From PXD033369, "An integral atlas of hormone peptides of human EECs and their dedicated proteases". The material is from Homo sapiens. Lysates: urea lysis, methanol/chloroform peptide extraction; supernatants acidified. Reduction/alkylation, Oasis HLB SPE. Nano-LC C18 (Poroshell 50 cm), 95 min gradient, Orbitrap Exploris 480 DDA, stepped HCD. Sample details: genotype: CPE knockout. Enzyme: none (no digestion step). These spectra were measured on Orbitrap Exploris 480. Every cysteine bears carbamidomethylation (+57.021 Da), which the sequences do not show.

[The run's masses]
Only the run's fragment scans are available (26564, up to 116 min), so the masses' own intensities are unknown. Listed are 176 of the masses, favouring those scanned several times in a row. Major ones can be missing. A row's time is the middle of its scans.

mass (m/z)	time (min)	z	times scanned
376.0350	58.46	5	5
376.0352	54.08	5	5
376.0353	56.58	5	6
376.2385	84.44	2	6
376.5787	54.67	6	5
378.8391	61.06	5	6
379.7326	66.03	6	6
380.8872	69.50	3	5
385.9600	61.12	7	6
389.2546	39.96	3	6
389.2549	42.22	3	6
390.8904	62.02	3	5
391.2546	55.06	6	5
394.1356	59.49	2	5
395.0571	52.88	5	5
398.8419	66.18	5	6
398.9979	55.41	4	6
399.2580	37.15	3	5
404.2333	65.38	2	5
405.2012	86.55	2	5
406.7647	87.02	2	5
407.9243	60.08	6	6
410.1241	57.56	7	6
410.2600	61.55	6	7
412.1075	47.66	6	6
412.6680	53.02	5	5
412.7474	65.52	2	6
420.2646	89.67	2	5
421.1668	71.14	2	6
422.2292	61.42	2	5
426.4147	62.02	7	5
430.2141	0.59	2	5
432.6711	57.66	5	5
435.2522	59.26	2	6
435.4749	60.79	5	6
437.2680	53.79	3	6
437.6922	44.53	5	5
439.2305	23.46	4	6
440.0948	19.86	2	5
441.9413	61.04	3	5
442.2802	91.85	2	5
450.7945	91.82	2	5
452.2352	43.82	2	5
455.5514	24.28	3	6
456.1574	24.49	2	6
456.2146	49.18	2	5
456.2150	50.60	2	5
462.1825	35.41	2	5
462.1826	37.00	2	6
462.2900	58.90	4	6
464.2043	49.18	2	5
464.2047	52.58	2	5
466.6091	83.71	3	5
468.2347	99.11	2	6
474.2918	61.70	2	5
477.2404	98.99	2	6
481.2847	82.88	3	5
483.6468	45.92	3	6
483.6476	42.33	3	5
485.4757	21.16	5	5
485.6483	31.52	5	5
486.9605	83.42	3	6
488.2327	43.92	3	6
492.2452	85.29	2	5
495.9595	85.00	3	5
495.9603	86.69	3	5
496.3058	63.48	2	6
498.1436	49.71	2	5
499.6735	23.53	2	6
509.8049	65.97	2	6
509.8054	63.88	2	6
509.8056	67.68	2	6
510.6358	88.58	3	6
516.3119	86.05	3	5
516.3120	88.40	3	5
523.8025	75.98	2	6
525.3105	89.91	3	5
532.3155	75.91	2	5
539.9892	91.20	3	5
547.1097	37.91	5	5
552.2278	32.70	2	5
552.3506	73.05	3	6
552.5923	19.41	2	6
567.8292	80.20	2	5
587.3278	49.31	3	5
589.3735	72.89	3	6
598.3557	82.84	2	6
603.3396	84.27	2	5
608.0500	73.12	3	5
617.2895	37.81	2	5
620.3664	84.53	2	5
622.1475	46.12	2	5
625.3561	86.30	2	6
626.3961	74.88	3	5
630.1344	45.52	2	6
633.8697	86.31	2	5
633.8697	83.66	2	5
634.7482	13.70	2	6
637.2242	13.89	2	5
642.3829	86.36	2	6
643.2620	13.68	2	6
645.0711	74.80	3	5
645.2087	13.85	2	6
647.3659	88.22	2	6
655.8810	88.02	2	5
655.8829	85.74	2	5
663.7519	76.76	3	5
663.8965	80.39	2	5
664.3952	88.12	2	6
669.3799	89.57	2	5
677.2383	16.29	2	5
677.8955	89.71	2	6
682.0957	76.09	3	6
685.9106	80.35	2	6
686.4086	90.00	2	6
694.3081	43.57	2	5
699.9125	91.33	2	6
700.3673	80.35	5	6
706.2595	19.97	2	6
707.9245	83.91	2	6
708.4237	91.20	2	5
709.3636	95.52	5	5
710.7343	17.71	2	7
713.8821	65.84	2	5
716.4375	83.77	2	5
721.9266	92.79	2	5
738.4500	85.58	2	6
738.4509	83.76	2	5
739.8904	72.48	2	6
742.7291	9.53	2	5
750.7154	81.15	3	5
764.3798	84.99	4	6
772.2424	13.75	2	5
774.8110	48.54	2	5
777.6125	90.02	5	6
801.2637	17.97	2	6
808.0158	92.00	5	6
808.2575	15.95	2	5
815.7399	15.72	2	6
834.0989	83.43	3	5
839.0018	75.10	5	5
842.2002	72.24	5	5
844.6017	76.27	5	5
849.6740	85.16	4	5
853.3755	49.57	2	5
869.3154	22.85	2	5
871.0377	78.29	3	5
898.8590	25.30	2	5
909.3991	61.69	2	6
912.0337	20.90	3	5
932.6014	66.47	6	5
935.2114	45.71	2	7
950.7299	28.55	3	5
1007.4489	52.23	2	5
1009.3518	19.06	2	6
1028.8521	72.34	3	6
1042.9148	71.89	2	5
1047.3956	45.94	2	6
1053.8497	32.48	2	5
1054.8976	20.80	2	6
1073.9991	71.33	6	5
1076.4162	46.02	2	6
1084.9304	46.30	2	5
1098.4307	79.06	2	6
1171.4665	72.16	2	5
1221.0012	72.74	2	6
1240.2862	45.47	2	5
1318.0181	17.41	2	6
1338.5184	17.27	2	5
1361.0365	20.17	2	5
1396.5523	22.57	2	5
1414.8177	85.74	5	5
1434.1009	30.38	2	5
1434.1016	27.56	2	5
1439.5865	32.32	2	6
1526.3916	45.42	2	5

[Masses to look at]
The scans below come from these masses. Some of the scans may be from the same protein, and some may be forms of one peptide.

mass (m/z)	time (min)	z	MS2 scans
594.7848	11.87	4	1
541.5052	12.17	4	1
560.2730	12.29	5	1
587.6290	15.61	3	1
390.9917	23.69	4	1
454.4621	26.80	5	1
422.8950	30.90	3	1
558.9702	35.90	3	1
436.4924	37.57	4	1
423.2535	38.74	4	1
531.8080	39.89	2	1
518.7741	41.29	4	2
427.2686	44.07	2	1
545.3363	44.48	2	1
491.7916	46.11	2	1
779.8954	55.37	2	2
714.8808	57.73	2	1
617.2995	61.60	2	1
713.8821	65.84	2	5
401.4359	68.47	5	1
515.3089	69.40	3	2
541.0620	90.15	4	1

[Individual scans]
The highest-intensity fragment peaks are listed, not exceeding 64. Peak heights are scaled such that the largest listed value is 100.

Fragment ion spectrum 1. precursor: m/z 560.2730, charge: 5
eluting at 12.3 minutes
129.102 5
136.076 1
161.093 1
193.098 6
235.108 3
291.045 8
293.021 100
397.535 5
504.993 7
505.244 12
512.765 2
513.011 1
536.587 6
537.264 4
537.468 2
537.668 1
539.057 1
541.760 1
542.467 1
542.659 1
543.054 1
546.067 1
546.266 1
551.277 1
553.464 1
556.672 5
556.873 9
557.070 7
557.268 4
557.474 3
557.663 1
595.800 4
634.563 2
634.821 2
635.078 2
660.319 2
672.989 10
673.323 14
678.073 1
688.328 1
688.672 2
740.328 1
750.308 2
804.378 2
Potential peptides:
1. DFDRSECKEKPSKPTEKTEESKAA (low)
Source protein: Calpastatin (CAST, P20810), if the peptide is right
Annotation: 556.873 [precursor-NH3^5], 557.070 [precursor-NH3^5 M+1], 536.587 [b13+++], 556.672 [precursor-H2O^5], 397.535 [y11+++], 557.268 [precursor-NH3^5 M+2], 595.800 [y11++], 537.264 [y23^5], 557.474 [precursor-NH3^5 M+3], 235.108 [a2], 804.378 [b13++], 537.468 [y23^5 M+1], 750.308 [b6], 688.328 [b17+++], 537.668 [y23^5 M+2], 740.328 [b12++], 161.093 [y2]

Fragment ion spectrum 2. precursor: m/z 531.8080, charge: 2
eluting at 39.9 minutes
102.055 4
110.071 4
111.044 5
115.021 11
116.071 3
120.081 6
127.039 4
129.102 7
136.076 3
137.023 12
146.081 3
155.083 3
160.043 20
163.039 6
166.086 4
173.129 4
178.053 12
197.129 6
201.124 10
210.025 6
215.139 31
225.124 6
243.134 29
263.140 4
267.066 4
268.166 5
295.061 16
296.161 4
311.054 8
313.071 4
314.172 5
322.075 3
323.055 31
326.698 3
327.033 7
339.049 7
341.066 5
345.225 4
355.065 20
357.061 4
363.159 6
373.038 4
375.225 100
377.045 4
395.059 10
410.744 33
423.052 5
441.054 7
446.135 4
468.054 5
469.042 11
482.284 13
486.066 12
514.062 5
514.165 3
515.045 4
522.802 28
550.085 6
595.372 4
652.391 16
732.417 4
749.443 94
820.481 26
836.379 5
Potential peptides:
1. ELAPGLHLRG (very high)
Source protein: Tubulointerstitial nephritis antigen-like (TINAGL1, Q9GZM7)
Annotation: 375.225 [y7++], 749.443 [y7], 410.744 [y8++], 215.139 [a2], 243.134 [b2], 522.802 [precursor-H2O++], 820.481 [y8], 652.391 [y6], 482.284 [y4], 225.124 [b2-H2O], 314.172 [b3], 268.166 [int(PGL)], 345.225 [y3], 595.372 [y5], 296.161 [b3-H2O], 102.055 [a1], 732.417 [y7-NH3], 110.071 [immonium H], 326.698 [y6++], 155.083 [int(PG)]

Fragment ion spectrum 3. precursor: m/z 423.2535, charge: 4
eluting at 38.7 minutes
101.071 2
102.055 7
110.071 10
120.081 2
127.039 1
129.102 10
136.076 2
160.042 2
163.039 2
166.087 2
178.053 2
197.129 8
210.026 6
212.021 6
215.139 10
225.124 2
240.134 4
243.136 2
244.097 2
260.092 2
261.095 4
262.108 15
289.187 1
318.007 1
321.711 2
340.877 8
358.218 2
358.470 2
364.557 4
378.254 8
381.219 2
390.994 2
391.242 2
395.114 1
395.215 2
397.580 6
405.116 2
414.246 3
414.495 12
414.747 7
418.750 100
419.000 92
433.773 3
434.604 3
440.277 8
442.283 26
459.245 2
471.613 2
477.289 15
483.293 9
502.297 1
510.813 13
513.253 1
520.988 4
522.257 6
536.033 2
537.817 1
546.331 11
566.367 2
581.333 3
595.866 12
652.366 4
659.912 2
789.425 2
Potential peptides:
1. ELEKVAHQLQALRR-(amid) (very high)
Source protein: Chromogranin-A (CHGA, P10645)
Annotation: 418.750 [precursor-H2O++++], 419.000 [precursor-NH3++++], 442.283 [y7++], 510.813 [y8++], 595.866 [y10++], 546.331 [y9++], 110.071 [immonium H], 215.139 [a2], 483.293 [y12+++], 440.277 [y11+++], 378.254 [y6++], 340.877 [y8+++], 102.055 [a1], 397.580 [y10+++], 652.366 [b6-H2O], 520.988 [y13+++], 364.557 [y9+++], 433.773 [y7-NH3++], 581.333 [b5-H2O], 391.242 [y13++++ M+1], 101.071 [immonium Q], 225.124 [b2-H2O], 395.215 [b7-H2O++], 390.994 [y13++++], 321.711 [y5++], 659.912 [y11++], 459.245 [b8-H2O++], 789.425 [b7-H2O], 243.136 [b2], 537.817 [y9-NH3++], 502.297 [y8-NH3++]

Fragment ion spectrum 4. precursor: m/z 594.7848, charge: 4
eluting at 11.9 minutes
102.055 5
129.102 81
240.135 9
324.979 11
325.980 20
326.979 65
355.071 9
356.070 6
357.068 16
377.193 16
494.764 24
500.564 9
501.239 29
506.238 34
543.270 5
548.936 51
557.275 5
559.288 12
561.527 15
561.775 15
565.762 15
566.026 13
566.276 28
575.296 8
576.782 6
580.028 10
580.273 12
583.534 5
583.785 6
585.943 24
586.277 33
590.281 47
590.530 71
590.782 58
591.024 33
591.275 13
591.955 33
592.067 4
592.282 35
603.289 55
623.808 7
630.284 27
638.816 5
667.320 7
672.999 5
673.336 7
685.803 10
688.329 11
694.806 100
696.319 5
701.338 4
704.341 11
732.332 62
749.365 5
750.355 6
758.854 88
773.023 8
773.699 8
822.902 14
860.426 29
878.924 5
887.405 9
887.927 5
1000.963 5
Potential peptides:
1. RGYPEEKKEEEGSANRRPED (high)
Source protein: Chromogranin-A (CHGA, P10645)
Annotation: 694.806 [y12++], 758.854 [y13++], 590.530 [precursor-NH3++++], 732.332 [b6], 590.782 [precursor-NH3++++ M+1], 603.289 [b5], 548.936 [y14+++], 590.281 [precursor-H2O++++], 506.238 [y13+++], 591.955 [y15+++], 501.239 [y9++], 860.426 [b7], 630.284 [y11++], 494.764 [b8++], 377.193 [b3], 565.762 [y10++], 822.902 [y14++], 559.288 [b9++], 704.341 [a6], 688.329 [b11++], 685.803 [y12-H2O++], 575.296 [a5], 623.808 [b10++], 673.336 [b17+++ M+1], 667.320 [y17+++], 102.055 [immonium E], 672.999 [b17+++]

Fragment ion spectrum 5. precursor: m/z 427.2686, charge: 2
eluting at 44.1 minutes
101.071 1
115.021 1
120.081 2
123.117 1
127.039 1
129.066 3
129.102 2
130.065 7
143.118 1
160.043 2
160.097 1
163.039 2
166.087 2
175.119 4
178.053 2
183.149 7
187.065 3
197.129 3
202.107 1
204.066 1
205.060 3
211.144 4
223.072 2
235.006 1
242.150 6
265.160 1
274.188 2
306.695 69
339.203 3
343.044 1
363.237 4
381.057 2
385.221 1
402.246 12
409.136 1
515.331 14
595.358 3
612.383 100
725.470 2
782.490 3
Potential peptides:
1. AGLPLQVR (very high)
Source protein: Chromogranin-A (CHGA, P10645)
Annotation: 612.383 [y5], 306.695 [y5++], 515.331 [y4], 402.246 [y3], 183.149 [int(LP-CO)], 242.150 [b3], 363.237 [y6++], 175.119 [y1], 211.144 [int(LP)], 339.203 [b4], 782.490 [y7], 129.066 [b2], 595.358 [y5-NH3], 274.188 [y2], 725.470 [y6], 101.071 [a2], 385.221 [y3-NH3]

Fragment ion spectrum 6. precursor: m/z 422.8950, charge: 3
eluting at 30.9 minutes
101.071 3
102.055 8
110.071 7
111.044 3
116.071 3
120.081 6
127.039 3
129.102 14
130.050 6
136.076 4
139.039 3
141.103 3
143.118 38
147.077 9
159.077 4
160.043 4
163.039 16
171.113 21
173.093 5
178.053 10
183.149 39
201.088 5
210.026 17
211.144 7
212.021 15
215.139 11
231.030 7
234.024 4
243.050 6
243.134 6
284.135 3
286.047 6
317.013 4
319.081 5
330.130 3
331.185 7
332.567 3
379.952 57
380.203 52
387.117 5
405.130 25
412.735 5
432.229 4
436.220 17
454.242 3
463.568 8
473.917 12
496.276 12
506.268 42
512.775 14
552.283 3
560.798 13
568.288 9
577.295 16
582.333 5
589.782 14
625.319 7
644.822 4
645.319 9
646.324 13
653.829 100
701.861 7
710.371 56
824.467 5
Potential peptides:
1. IEAELEKVAHQ (high)
Source protein: Chromogranin-A (CHGA, P10645)
Annotation: 577.295 [y10++], 512.775 [y9++], 560.798 [b10++], 215.139 [a2], 147.077 [y1], 568.288 [y10-H2O++], 102.055 [immonium E], 110.071 [immonium H], 130.050 [y1-NH3], 243.134 [b2], 582.333 [y5], 412.735 [y7++], 824.467 [y7], 552.283 [b10-NH3++], 101.071 [immonium Q], 284.135 [y2], 454.242 [y4]

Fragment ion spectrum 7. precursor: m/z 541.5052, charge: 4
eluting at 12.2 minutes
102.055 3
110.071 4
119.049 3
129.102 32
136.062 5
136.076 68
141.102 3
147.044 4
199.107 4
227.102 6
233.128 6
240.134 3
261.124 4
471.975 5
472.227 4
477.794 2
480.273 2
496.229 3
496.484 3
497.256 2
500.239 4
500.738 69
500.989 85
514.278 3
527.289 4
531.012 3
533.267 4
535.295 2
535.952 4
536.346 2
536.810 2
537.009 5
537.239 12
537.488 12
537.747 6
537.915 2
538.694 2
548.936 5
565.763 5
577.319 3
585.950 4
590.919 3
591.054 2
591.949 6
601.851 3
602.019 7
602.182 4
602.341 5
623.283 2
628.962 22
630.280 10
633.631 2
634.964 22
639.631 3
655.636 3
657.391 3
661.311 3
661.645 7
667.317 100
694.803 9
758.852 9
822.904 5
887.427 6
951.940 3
Compared with scan 4, this peptide measures about 213.12 Da lighter. Shared peaks include scan 4's y10++, y11++, y12++, y13++, y14++, y14+++, y15+++ and y17+++.
Potential peptides:
1. YPEEKKEEEGSANRRPED (high)
Source protein: Chromogranin-A (CHGA, P10645)
Annotation: 667.317 [y17+++], 500.989 [y17++++ M+1], 500.738 [y17++++], 136.076 [immonium Y], 634.964 [y16+++], 537.488 [precursor-NH3++++ M+1], 537.239 [precursor-NH3++++], 630.280 [y11++], 758.852 [y13++], 694.803 [y12++], 887.427 [y15++], 227.102 [int(PE)], 233.128 [a2], 591.949 [y15+++], 822.904 [y14++], 548.936 [y14+++], 537.009 [precursor-H2O++++], 565.763 [y10++], 199.107 [int(PE-CO)], 261.124 [b2], 951.940 [y16++], 102.055 [immonium E]

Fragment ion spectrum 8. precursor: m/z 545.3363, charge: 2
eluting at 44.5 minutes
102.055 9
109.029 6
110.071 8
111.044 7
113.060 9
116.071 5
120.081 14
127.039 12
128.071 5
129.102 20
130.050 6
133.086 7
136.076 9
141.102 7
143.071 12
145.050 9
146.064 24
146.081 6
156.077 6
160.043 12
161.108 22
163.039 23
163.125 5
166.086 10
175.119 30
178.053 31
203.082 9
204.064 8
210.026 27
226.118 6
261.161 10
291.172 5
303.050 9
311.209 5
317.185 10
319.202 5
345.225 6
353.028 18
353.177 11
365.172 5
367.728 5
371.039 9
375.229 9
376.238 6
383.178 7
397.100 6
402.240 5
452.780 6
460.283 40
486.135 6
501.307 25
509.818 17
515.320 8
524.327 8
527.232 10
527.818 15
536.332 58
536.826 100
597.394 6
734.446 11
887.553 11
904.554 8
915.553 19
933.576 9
Potential peptides:
1. APGLHLRGIR (very high)
Source protein: Tubulointerstitial nephritis antigen-like (TINAGL1, Q9GZM7)
Annotation: 536.826 [precursor-NH3++], 536.332 [precursor-H2O++], 175.119 [y1], 501.307 [y9-NH3++], 915.553 [b9], 509.818 [y9++], 887.553 [a9], 734.446 [y6-NH3], 904.554 [y8-NH3], 110.071 [immonium H], 141.102 [a2], 452.780 [y8-NH3++], 376.238 [y6++], 226.118 [b3], 345.225 [y3], 367.728 [y6-NH3++]

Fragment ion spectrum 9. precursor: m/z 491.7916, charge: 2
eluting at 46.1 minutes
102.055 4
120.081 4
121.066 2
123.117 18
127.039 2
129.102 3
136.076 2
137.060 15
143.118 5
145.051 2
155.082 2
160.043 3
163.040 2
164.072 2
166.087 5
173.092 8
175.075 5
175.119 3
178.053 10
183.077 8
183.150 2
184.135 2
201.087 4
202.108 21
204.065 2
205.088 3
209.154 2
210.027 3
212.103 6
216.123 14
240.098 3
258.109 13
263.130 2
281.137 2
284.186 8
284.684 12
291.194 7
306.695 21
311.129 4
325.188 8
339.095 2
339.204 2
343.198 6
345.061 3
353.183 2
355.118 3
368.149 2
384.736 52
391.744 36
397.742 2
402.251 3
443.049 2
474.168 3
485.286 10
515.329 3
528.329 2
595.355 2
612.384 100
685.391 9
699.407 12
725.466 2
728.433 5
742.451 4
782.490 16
Compared with scan 5, this peptide measures about 129.05 Da heavier. Shared peaks include scan 5's y1, y3, y4, y5, y5++, y6 and y7. Moved by the same mass: scan 5's b2 to 258.109 (b3 here).
Potential peptides:
1. EAGLPLQVR (high)
Source protein: Chromogranin-A (CHGA, P10645)
Annotation: 612.384 [y5], 391.744 [y7++], 306.695 [y5++], 782.490 [y7], 258.109 [b3], 183.077 [b2-H2O], 173.092 [a2], 102.055 [a1], 201.087 [b2], 515.329 [y4], 402.251 [y3], 240.098 [b3-H2O], 175.119 [y1], 595.355 [y5-NH3], 353.183 [b4-H2O], 725.466 [y6], 339.204 [int(PLQ)]

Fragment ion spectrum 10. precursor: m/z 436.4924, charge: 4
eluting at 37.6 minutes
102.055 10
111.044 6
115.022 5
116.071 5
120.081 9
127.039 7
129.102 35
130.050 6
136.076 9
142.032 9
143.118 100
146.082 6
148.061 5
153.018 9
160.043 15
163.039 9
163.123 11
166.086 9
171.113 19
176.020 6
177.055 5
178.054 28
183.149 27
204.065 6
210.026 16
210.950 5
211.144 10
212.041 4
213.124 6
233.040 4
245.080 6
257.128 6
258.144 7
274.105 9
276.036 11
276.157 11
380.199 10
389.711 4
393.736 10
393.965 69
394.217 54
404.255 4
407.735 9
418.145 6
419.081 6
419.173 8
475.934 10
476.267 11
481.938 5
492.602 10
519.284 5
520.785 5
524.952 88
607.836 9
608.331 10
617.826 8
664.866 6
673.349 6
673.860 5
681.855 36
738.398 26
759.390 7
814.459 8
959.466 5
Potential peptides:
1. GLPLQVRGYPEEKKE (very high)
Source protein: Chromogranin-A (CHGA, P10645)
Annotation: 143.118 [a2], 524.952 [y13+++], 393.965 [y13++++], 394.217 [y13++++ M+1], 681.855 [y11++], 738.398 [y12++], 171.113 [b2], 276.157 [y2], 102.055 [immonium E], 492.602 [y12+++], 380.199 [y6++], 136.076 [immonium Y], 617.826 [y10++], 759.390 [y6], 258.144 [y2-H2O], 130.050 [y1-H2O], 148.061 [y1], 404.255 [y3]

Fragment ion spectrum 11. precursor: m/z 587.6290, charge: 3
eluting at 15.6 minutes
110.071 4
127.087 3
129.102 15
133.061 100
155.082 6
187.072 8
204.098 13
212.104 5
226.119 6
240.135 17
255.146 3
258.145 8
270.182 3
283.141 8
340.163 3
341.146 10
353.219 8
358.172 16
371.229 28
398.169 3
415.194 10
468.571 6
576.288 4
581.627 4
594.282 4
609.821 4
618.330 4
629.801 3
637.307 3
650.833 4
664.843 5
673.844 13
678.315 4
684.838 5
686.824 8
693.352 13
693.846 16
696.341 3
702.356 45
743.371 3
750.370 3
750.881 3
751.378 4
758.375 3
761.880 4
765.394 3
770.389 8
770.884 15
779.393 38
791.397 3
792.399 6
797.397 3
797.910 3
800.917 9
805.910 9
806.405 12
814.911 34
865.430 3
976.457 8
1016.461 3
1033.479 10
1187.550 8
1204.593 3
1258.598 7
Potential peptides:
1. EKLPGQGVHSQGQGPGAN (high)
Source protein: Golgi apparatus protein 1 (GLG1, Q92896)
Annotation: 133.061 [y1], 702.356 [b14++], 779.393 [b16++], 814.911 [b17++], 371.229 [b3], 240.135 [b2-H2O], 358.172 [y4], 693.846 [b14-NH3++], 770.884 [b16-NH3++], 204.098 [y2], 673.844 [b13++], 693.352 [b7-NH3], 806.405 [b17-NH3++], 341.146 [y4-NH3], 415.194 [y5], 1033.479 [y11-H2O], 805.910 [b17-H2O++], 353.219 [b3-H2O], 686.824 [y15-H2O++], 770.389 [b16-H2O++], 258.145 [b2], 283.141 [int(PGQ)], 187.072 [y2-NH3], 226.119 [int(PGA)], 155.082 [int(PG)], 212.104 [int(GPG)], 664.843 [b13-H2O++], 609.821 [b12++], 751.378 [b15++ M+1], 581.627 [precursor-H2O+++], 110.071 [immonium H], 576.288 [int(PGQGVH)], 750.881 [b15++], 127.087 [int(PG-CO)], 398.169 [y5-NH3], 340.163 [y4-H2O], 743.371 [y16-H2O++]

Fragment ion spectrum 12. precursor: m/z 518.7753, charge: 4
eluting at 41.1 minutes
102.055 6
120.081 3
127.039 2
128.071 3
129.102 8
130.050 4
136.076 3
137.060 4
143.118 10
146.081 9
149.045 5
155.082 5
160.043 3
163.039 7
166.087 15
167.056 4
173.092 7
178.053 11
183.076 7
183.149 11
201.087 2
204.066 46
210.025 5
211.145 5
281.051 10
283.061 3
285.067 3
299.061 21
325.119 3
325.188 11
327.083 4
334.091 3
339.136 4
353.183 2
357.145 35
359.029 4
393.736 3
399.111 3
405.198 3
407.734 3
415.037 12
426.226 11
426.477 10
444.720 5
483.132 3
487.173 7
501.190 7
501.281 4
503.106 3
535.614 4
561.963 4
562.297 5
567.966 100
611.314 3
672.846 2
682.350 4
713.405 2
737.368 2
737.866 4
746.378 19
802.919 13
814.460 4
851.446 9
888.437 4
Potential peptides:
1. EAGLPLQVRGYPEEKKEE (high)
Source protein: Chromogranin-A (CHGA, P10645)
Annotation: 567.966 [y14+++], 746.378 [y12++], 802.919 [y13++], 851.446 [y14++], 173.092 [a2], 183.076 [b2-H2O], 102.055 [a1], 444.720 [y7++], 682.350 [y11++], 130.050 [y1-H2O], 737.866 [y12-NH3++], 535.614 [y13+++], 888.437 [y7], 136.076 [immonium Y], 405.198 [y3], 201.087 [b2], 353.183 [b4-H2O], 737.368 [y12-H2O++]

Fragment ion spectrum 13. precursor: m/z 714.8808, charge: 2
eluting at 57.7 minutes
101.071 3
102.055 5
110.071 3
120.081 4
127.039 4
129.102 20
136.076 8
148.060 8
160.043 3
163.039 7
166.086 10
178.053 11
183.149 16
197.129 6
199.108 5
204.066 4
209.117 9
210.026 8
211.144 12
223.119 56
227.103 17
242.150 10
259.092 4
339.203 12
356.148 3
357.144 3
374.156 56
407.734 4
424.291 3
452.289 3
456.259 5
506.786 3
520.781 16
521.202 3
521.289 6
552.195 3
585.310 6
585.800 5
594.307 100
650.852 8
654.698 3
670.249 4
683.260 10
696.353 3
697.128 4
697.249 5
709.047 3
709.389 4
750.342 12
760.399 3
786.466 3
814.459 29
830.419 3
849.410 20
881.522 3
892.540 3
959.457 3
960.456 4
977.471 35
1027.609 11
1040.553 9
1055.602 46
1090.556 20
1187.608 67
Against scan 5, this peptide measures about 575.22 Da heavier. Shared peaks include that scan's b3 and b4. Moved by the same mass: that scan's y1 to 750.342 (y6 here), y2 to 849.410 (y7 here), y3 to 977.471 (y8 here), y4 to 1090.556 (y9 here), y5 to 1187.608 (y10 here).
Potential peptides:
1. AGLPLQVRGYPEE (very high)
Source protein: Chromogranin-A (CHGA, P10645)
Annotation: 594.307 [y10++], 1187.608 [y10], 374.156 [y3], 1055.602 [b10], 977.471 [y8], 849.410 [y7], 1090.556 [y9], 227.103 [int(PE)], 183.149 [int(LP-CO)], 750.342 [y6], 339.203 [b4], 211.144 [int(LP)], 1027.609 [a10], 242.150 [b3], 148.060 [y1], 650.852 [y11++], 136.076 [immonium Y], 585.800 [y10-NH3++], 199.108 [int(PE-CO)], 102.055 [immonium E], 259.092 [y2-H2O], 892.540 [b9], 356.148 [y3-H2O], 424.291 [a5], 101.071 [a2], 959.457 [y8-H2O], 452.289 [b5]

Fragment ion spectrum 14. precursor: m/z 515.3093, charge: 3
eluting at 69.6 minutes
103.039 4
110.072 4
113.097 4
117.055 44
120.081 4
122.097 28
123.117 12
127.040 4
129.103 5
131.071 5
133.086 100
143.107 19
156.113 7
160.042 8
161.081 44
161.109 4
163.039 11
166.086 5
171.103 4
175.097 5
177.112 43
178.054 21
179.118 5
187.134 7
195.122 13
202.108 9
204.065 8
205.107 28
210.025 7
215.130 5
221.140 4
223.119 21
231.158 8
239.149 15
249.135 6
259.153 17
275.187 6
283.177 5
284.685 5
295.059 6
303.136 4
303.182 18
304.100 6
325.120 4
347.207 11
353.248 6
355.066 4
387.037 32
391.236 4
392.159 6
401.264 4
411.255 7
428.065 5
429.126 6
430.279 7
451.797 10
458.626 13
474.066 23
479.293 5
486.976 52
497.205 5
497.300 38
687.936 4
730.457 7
Potential peptides: unassigned

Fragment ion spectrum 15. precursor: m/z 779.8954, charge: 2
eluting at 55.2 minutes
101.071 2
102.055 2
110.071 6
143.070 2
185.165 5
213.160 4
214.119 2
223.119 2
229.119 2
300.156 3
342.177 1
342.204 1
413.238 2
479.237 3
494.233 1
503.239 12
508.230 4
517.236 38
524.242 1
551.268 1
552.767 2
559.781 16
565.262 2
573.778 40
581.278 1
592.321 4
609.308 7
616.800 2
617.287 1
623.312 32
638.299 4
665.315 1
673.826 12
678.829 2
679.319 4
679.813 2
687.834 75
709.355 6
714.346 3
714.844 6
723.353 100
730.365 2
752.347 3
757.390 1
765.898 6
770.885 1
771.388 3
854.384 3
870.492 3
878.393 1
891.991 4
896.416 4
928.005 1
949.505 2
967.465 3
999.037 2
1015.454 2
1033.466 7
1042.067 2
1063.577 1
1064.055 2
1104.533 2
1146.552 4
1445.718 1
Potential peptides:
1. LEQQHSLFTHYR (very low)
Source protein: Sphingomyelin phosphodiesterase 3 (SMPD3, Q9NY59), if the peptide is right
Annotation: 723.353 [b6], 110.071 [immonium H], 714.844 [y11-NH3++], 714.346 [y11-H2O++], 771.388 [precursor-NH3++], 101.071 [immonium Q], 102.055 [immonium E], 770.885 [precursor-H2O++], 1445.718 [y11]

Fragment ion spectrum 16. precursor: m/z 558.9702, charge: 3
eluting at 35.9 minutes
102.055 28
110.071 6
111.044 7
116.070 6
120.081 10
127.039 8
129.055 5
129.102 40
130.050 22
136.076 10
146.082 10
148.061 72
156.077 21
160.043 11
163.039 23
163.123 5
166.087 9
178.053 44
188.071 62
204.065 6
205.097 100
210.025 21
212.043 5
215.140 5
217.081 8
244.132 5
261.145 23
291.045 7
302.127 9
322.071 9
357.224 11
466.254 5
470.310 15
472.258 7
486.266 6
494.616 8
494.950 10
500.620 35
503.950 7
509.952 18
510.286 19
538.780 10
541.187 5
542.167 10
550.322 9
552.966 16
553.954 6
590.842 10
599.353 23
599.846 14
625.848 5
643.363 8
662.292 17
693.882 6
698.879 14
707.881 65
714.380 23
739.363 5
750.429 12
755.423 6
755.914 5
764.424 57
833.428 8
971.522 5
Potential peptides:
1. RSLLEDKEKVSELE (very high)
Source protein: Epidermal growth factor receptor kinase substrate 8-like protein 1 (EPS8L1, Q8TE68)
Annotation: 148.061 [y1], 707.881 [b12++], 764.424 [b13++], 102.055 [immonium E], 714.380 [b6], 599.353 [b5], 261.145 [y2], 130.050 [y1-H2O], 552.966 [precursor-H2O+++], 470.310 [b4], 599.846 [b10++], 698.879 [b12-H2O++], 357.224 [b3], 538.780 [y9++], 590.842 [b10-H2O++], 643.363 [b11++], 833.428 [y7], 472.258 [y8-H2O++], 755.423 [b13-H2O++], 486.266 [b8++], 971.522 [b8], 755.914 [b13-NH3++]

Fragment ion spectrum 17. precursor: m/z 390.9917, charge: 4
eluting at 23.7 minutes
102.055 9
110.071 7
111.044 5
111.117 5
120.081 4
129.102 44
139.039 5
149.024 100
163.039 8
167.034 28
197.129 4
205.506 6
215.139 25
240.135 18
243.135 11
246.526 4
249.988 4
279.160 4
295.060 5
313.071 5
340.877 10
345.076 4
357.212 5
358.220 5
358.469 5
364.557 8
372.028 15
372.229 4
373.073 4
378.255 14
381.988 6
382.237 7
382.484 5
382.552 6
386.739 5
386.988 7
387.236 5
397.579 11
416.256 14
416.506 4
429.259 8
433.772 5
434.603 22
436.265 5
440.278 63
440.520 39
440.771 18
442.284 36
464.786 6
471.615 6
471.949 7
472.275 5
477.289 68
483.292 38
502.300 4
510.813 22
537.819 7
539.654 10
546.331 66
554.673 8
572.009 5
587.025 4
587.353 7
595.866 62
Against scan 3, the neutral mass is about 129.05 Da lighter. Shared peaks include that scan's y8++, y8+++, y9++, y9+++, y10++, y10+++, y11+++ and y12+++.
Potential peptides:
1. LEKVAHQLQALRR-(amid) (very high)
Source protein: Chromogranin-A (CHGA, P10645)
Annotation: 546.331 [y9++], 440.278 [y11+++], 595.866 [y10++], 483.292 [y12+++], 442.284 [y7++], 215.139 [a2], 510.813 [y8++], 378.255 [y6++], 397.579 [y10+++], 243.135 [b2], 340.877 [y8+++], 102.055 [immonium E], 364.557 [y9+++], 386.988 [precursor-NH3++++ M+1], 587.353 [y10-NH3++], 537.819 [y9-NH3++], 110.071 [immonium H], 433.772 [y7-NH3++], 387.236 [precursor-NH3++++ M+2], 436.265 [int(KVAH)], 386.739 [precursor-NH3++++], 357.212 [int(EKV)], 502.300 [y8-NH3++]

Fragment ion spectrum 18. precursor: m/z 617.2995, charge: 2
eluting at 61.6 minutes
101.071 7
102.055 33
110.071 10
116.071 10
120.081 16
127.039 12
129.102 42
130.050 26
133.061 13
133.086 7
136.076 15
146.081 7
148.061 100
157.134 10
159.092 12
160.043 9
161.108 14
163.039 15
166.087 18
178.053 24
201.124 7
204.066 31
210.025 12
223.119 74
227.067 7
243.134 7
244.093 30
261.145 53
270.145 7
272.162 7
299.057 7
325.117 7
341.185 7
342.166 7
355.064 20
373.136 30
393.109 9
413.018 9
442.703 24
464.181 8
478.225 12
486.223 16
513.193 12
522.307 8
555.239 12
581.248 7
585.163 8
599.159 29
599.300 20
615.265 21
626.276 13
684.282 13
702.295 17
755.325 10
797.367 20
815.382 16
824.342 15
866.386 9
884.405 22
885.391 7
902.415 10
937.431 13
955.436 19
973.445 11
Potential peptides:
1. DQELESLSAIE (very high)
Source protein: Chromogranin-A (CHGA, P10645)
Annotation: 148.061 [y1], 261.145 [y2], 102.055 [immonium E], 373.136 [b3], 244.093 [b2], 130.050 [y1-H2O], 884.405 [b8-H2O], 615.265 [b5], 797.367 [b7-H2O], 955.436 [b9-H2O], 702.295 [b6], 815.382 [b7], 486.223 [b4], 684.282 [b6-H2O], 973.445 [b9], 902.415 [b8], 243.134 [y2-H2O], 272.162 [int(LSA)], 885.391 [b8-NH3], 101.071 [immonium Q], 227.067 [b2-NH3]

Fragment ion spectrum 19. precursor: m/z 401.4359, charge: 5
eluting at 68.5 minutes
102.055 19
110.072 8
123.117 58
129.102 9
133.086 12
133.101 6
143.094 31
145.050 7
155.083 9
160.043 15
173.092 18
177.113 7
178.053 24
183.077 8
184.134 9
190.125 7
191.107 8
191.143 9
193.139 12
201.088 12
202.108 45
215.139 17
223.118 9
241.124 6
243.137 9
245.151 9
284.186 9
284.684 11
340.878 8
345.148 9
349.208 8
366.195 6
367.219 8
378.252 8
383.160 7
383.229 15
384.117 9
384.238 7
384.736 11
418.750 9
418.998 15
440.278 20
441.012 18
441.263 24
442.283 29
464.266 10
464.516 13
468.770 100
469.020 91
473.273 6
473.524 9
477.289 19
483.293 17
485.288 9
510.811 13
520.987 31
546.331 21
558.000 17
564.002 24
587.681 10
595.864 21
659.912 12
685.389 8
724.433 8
Compared with scan 3, this peptide measures about 313.16 Da heavier. The peaks in common include scan 3's y8++, y8+++, y9++, y10++, y11++, y11+++, y12+++ and y13+++.
Potential peptides:
1. IEAELEKVAHQLQALRR-(amid) (very high)
Source protein: Chromogranin-A (CHGA, P10645)
Annotation: 520.987 [y13+++], 442.283 [y7++], 564.002 [y14+++], 546.331 [y9++], 595.864 [y10++], 440.278 [y11+++], 102.055 [immonium E], 215.139 [a2], 483.293 [y12+++], 510.811 [y8++], 659.912 [y11++], 587.681 [y15+++], 243.137 [b2], 724.433 [y12++], 110.072 [immonium H], 378.252 [y6++], 340.878 [y8+++]

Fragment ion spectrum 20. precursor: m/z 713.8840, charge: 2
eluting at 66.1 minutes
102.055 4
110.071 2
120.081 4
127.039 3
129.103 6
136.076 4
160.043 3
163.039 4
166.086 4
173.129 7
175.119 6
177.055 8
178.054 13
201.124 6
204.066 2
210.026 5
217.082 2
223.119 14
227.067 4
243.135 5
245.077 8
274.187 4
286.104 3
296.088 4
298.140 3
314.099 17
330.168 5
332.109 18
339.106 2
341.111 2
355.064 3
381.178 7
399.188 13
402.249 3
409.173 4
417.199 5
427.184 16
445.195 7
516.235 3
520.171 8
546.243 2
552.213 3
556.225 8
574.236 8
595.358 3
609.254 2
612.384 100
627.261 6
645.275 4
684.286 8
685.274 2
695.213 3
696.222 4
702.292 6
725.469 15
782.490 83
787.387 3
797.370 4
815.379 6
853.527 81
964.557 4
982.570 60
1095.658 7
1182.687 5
Relative to scan 9, this peptide measures about 444.18 Da heavier. The peaks in common include scan 9's y1, y3, y5, y6 and y7. Moved by the same mass: scan 9's b2 to 645.275 (b6 here), b3 to 702.292 (b7 here).
Potential peptides:
1. EDSLEAGLPLQVR (very high)
Source protein: Chromogranin-A (CHGA, P10645)
Annotation: 612.384 [y5], 782.490 [y7], 853.527 [y8], 982.570 [y9], 332.109 [b3], 314.099 [b3-H2O], 427.184 [b4-H2O], 725.469 [y6], 684.286 [b7-H2O], 556.225 [b5-H2O], 574.236 [b5], 245.077 [b2], 1095.658 [y10], 445.195 [b4], 173.129 [int(SL-CO)], 201.124 [int(SL)], 175.119 [y1], 815.379 [b8], 702.292 [b7], 627.261 [b6-H2O], 417.199 [a4], 243.135 [int(LE)], 1182.687 [y11], 330.168 [int(SLE)], 645.275 [b6], 102.055 [a1], 227.067 [b2-H2O], 964.557 [y9-H2O], 274.187 [y2], 797.370 [b8-H2O], 402.249 [y3], 595.358 [y5-NH3], 787.387 [a8], 546.243 [a5], 217.082 [a2]

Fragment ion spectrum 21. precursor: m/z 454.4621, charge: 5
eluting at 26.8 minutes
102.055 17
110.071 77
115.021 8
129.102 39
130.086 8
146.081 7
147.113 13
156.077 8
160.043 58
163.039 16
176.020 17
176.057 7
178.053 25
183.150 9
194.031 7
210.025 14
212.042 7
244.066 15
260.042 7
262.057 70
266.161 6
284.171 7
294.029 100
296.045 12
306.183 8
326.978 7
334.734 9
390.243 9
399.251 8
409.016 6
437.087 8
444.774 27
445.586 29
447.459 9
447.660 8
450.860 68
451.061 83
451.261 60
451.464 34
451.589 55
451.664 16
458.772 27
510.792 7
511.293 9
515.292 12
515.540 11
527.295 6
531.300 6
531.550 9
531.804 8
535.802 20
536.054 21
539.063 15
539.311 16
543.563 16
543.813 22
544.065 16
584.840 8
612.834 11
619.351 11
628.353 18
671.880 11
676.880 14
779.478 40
Potential peptides:
1. PLARDLLHPSLEEEKKKHK (very high)
Source protein: Ribosomal protein eS27-like (RPS27L, Q71UM5)
Annotation: 451.061 [precursor-NH3^5], 110.071 [immonium H], 450.860 [precursor-H2O^5], 451.261 [precursor-NH3^5 M+1], 451.589 [y11+++], 779.478 [b7], 129.102 [y1-H2O], 451.464 [precursor-NH3^5 M+2], 458.772 [b8++], 628.353 [y10++], 102.055 [immonium E], 451.664 [precursor-NH3^5 M+3], 676.880 [y11++], 147.113 [y1], 619.351 [y10-H2O++], 671.880 [b12++], 390.243 [b7++], 183.150 [a2], 334.734 [y5++], 399.251 [y6++], 130.086 [y1-NH3], 306.183 [b8+++], 584.840 [y9++], 284.171 [y2], 266.161 [y2-H2O]

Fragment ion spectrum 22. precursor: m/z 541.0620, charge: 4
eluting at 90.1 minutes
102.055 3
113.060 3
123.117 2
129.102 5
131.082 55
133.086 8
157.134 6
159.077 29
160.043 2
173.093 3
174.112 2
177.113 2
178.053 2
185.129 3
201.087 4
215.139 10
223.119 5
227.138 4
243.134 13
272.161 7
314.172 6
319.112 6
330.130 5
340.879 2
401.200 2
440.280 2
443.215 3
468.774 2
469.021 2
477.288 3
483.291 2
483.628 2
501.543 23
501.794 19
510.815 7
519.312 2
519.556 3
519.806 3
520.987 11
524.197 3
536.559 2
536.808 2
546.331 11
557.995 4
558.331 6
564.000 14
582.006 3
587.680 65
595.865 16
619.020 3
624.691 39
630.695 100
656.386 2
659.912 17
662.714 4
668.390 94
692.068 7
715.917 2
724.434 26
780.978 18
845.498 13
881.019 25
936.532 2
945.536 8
Relative to scan 19, the neutral mass is about 158.08 Da heavier. The peaks in common include that scan's y10++, y11++, y11+++, y12++, y12+++, y13+++, y14+++ and y15+++.
Potential peptides:
1. SAIEAELEKVAHQLQALRR-(amid) (very high)
Source protein: Chromogranin-A (CHGA, P10645)
Annotation: 630.695 [y16+++], 668.390 [y17+++], 587.680 [y15+++], 131.082 [a2], 159.077 [b2], 724.434 [y12++], 881.019 [y15++], 501.543 [y17++++], 501.794 [y17++++ M+1], 780.978 [y13++], 659.912 [y11++], 595.865 [y10++], 564.000 [y14+++], 845.498 [y14++], 243.134 [int(IE)], 546.331 [y9++], 520.987 [y13+++], 215.139 [int(IE-CO)], 945.536 [y16++], 692.068 [y18+++], 272.161 [b3], 510.815 [y8++], 157.134 [int(AI-CO)], 314.172 [int(AIE)], 330.130 [int(EAE)], 201.087 [int(EA)], 173.093 [int(EA-CO)], 102.055 [immonium E], 443.215 [int(IEAE)], 185.129 [int(AI)], 536.559 [precursor-H2O++++], 536.808 [precursor-NH3++++], 936.532 [y16-H2O++], 483.628 [y12+++ M+1], 715.917 [y12-NH3++], 440.280 [y11+++], 483.291 [y12+++], 340.879 [y8+++], 401.200 [b4]

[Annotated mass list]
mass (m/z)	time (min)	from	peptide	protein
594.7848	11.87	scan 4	RGYPEEKKEEEGSANRRPED	CHGA
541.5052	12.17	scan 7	YPEEKKEEEGSANRRPED	CHGA
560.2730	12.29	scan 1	DFDRSECKEKPSKPTEKTEESKAA (uncertain)	CAST, if the peptide is right
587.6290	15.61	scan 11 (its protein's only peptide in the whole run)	EKLPGQGVHSQGQGPGAN	GLG1 (rests on one peptide)
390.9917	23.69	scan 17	LEKVAHQLQALRR-(amid)	CHGA
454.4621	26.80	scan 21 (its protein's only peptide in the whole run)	PLARDLLHPSLEEEKKKHK	RPS27L (rests on one peptide)
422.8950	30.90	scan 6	IEAELEKVAHQ	CHGA
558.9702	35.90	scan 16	RSLLEDKEKVSELE	EPS8L1
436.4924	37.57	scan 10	GLPLQVRGYPEEKKE	CHGA
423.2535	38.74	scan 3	ELEKVAHQLQALRR-(amid)	CHGA
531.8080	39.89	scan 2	ELAPGLHLRG	TINAGL1
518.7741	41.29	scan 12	EAGLPLQVRGYPEEKKEE	CHGA
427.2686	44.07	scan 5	AGLPLQVR	CHGA
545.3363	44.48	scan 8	APGLHLRGIR	TINAGL1
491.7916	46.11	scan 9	EAGLPLQVR	CHGA
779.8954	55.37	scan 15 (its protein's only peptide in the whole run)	LEQQHSLFTHYR (only a guess)	SMPD3, if the peptide is right (rests on one peptide)
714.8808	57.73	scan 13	AGLPLQVRGYPEE	CHGA
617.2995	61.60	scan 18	DQELESLSAIE	CHGA
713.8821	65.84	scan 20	EDSLEAGLPLQVR	CHGA
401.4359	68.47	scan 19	IEAELEKVAHQLQALRR-(amid)	CHGA
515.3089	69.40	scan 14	unknown	-
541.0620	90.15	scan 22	SAIEAELEKVAHQLQALRR-(amid)	CHGA

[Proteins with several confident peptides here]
- Scans 2 and 8: 2 peptides of Tubulointerstitial nephritis antigen-like (TINAGL1, Q9GZM7). These scans cover residues 30-41 of its 467 residues.
- Scans 3, 4, 5, 6, 7, 9, 10, 12, 13, 17, 18, 19, 20 and 22: 14 peptides of Chromogranin-A (CHGA, P10645). These scans cover residues 400-456 of its 457 residues.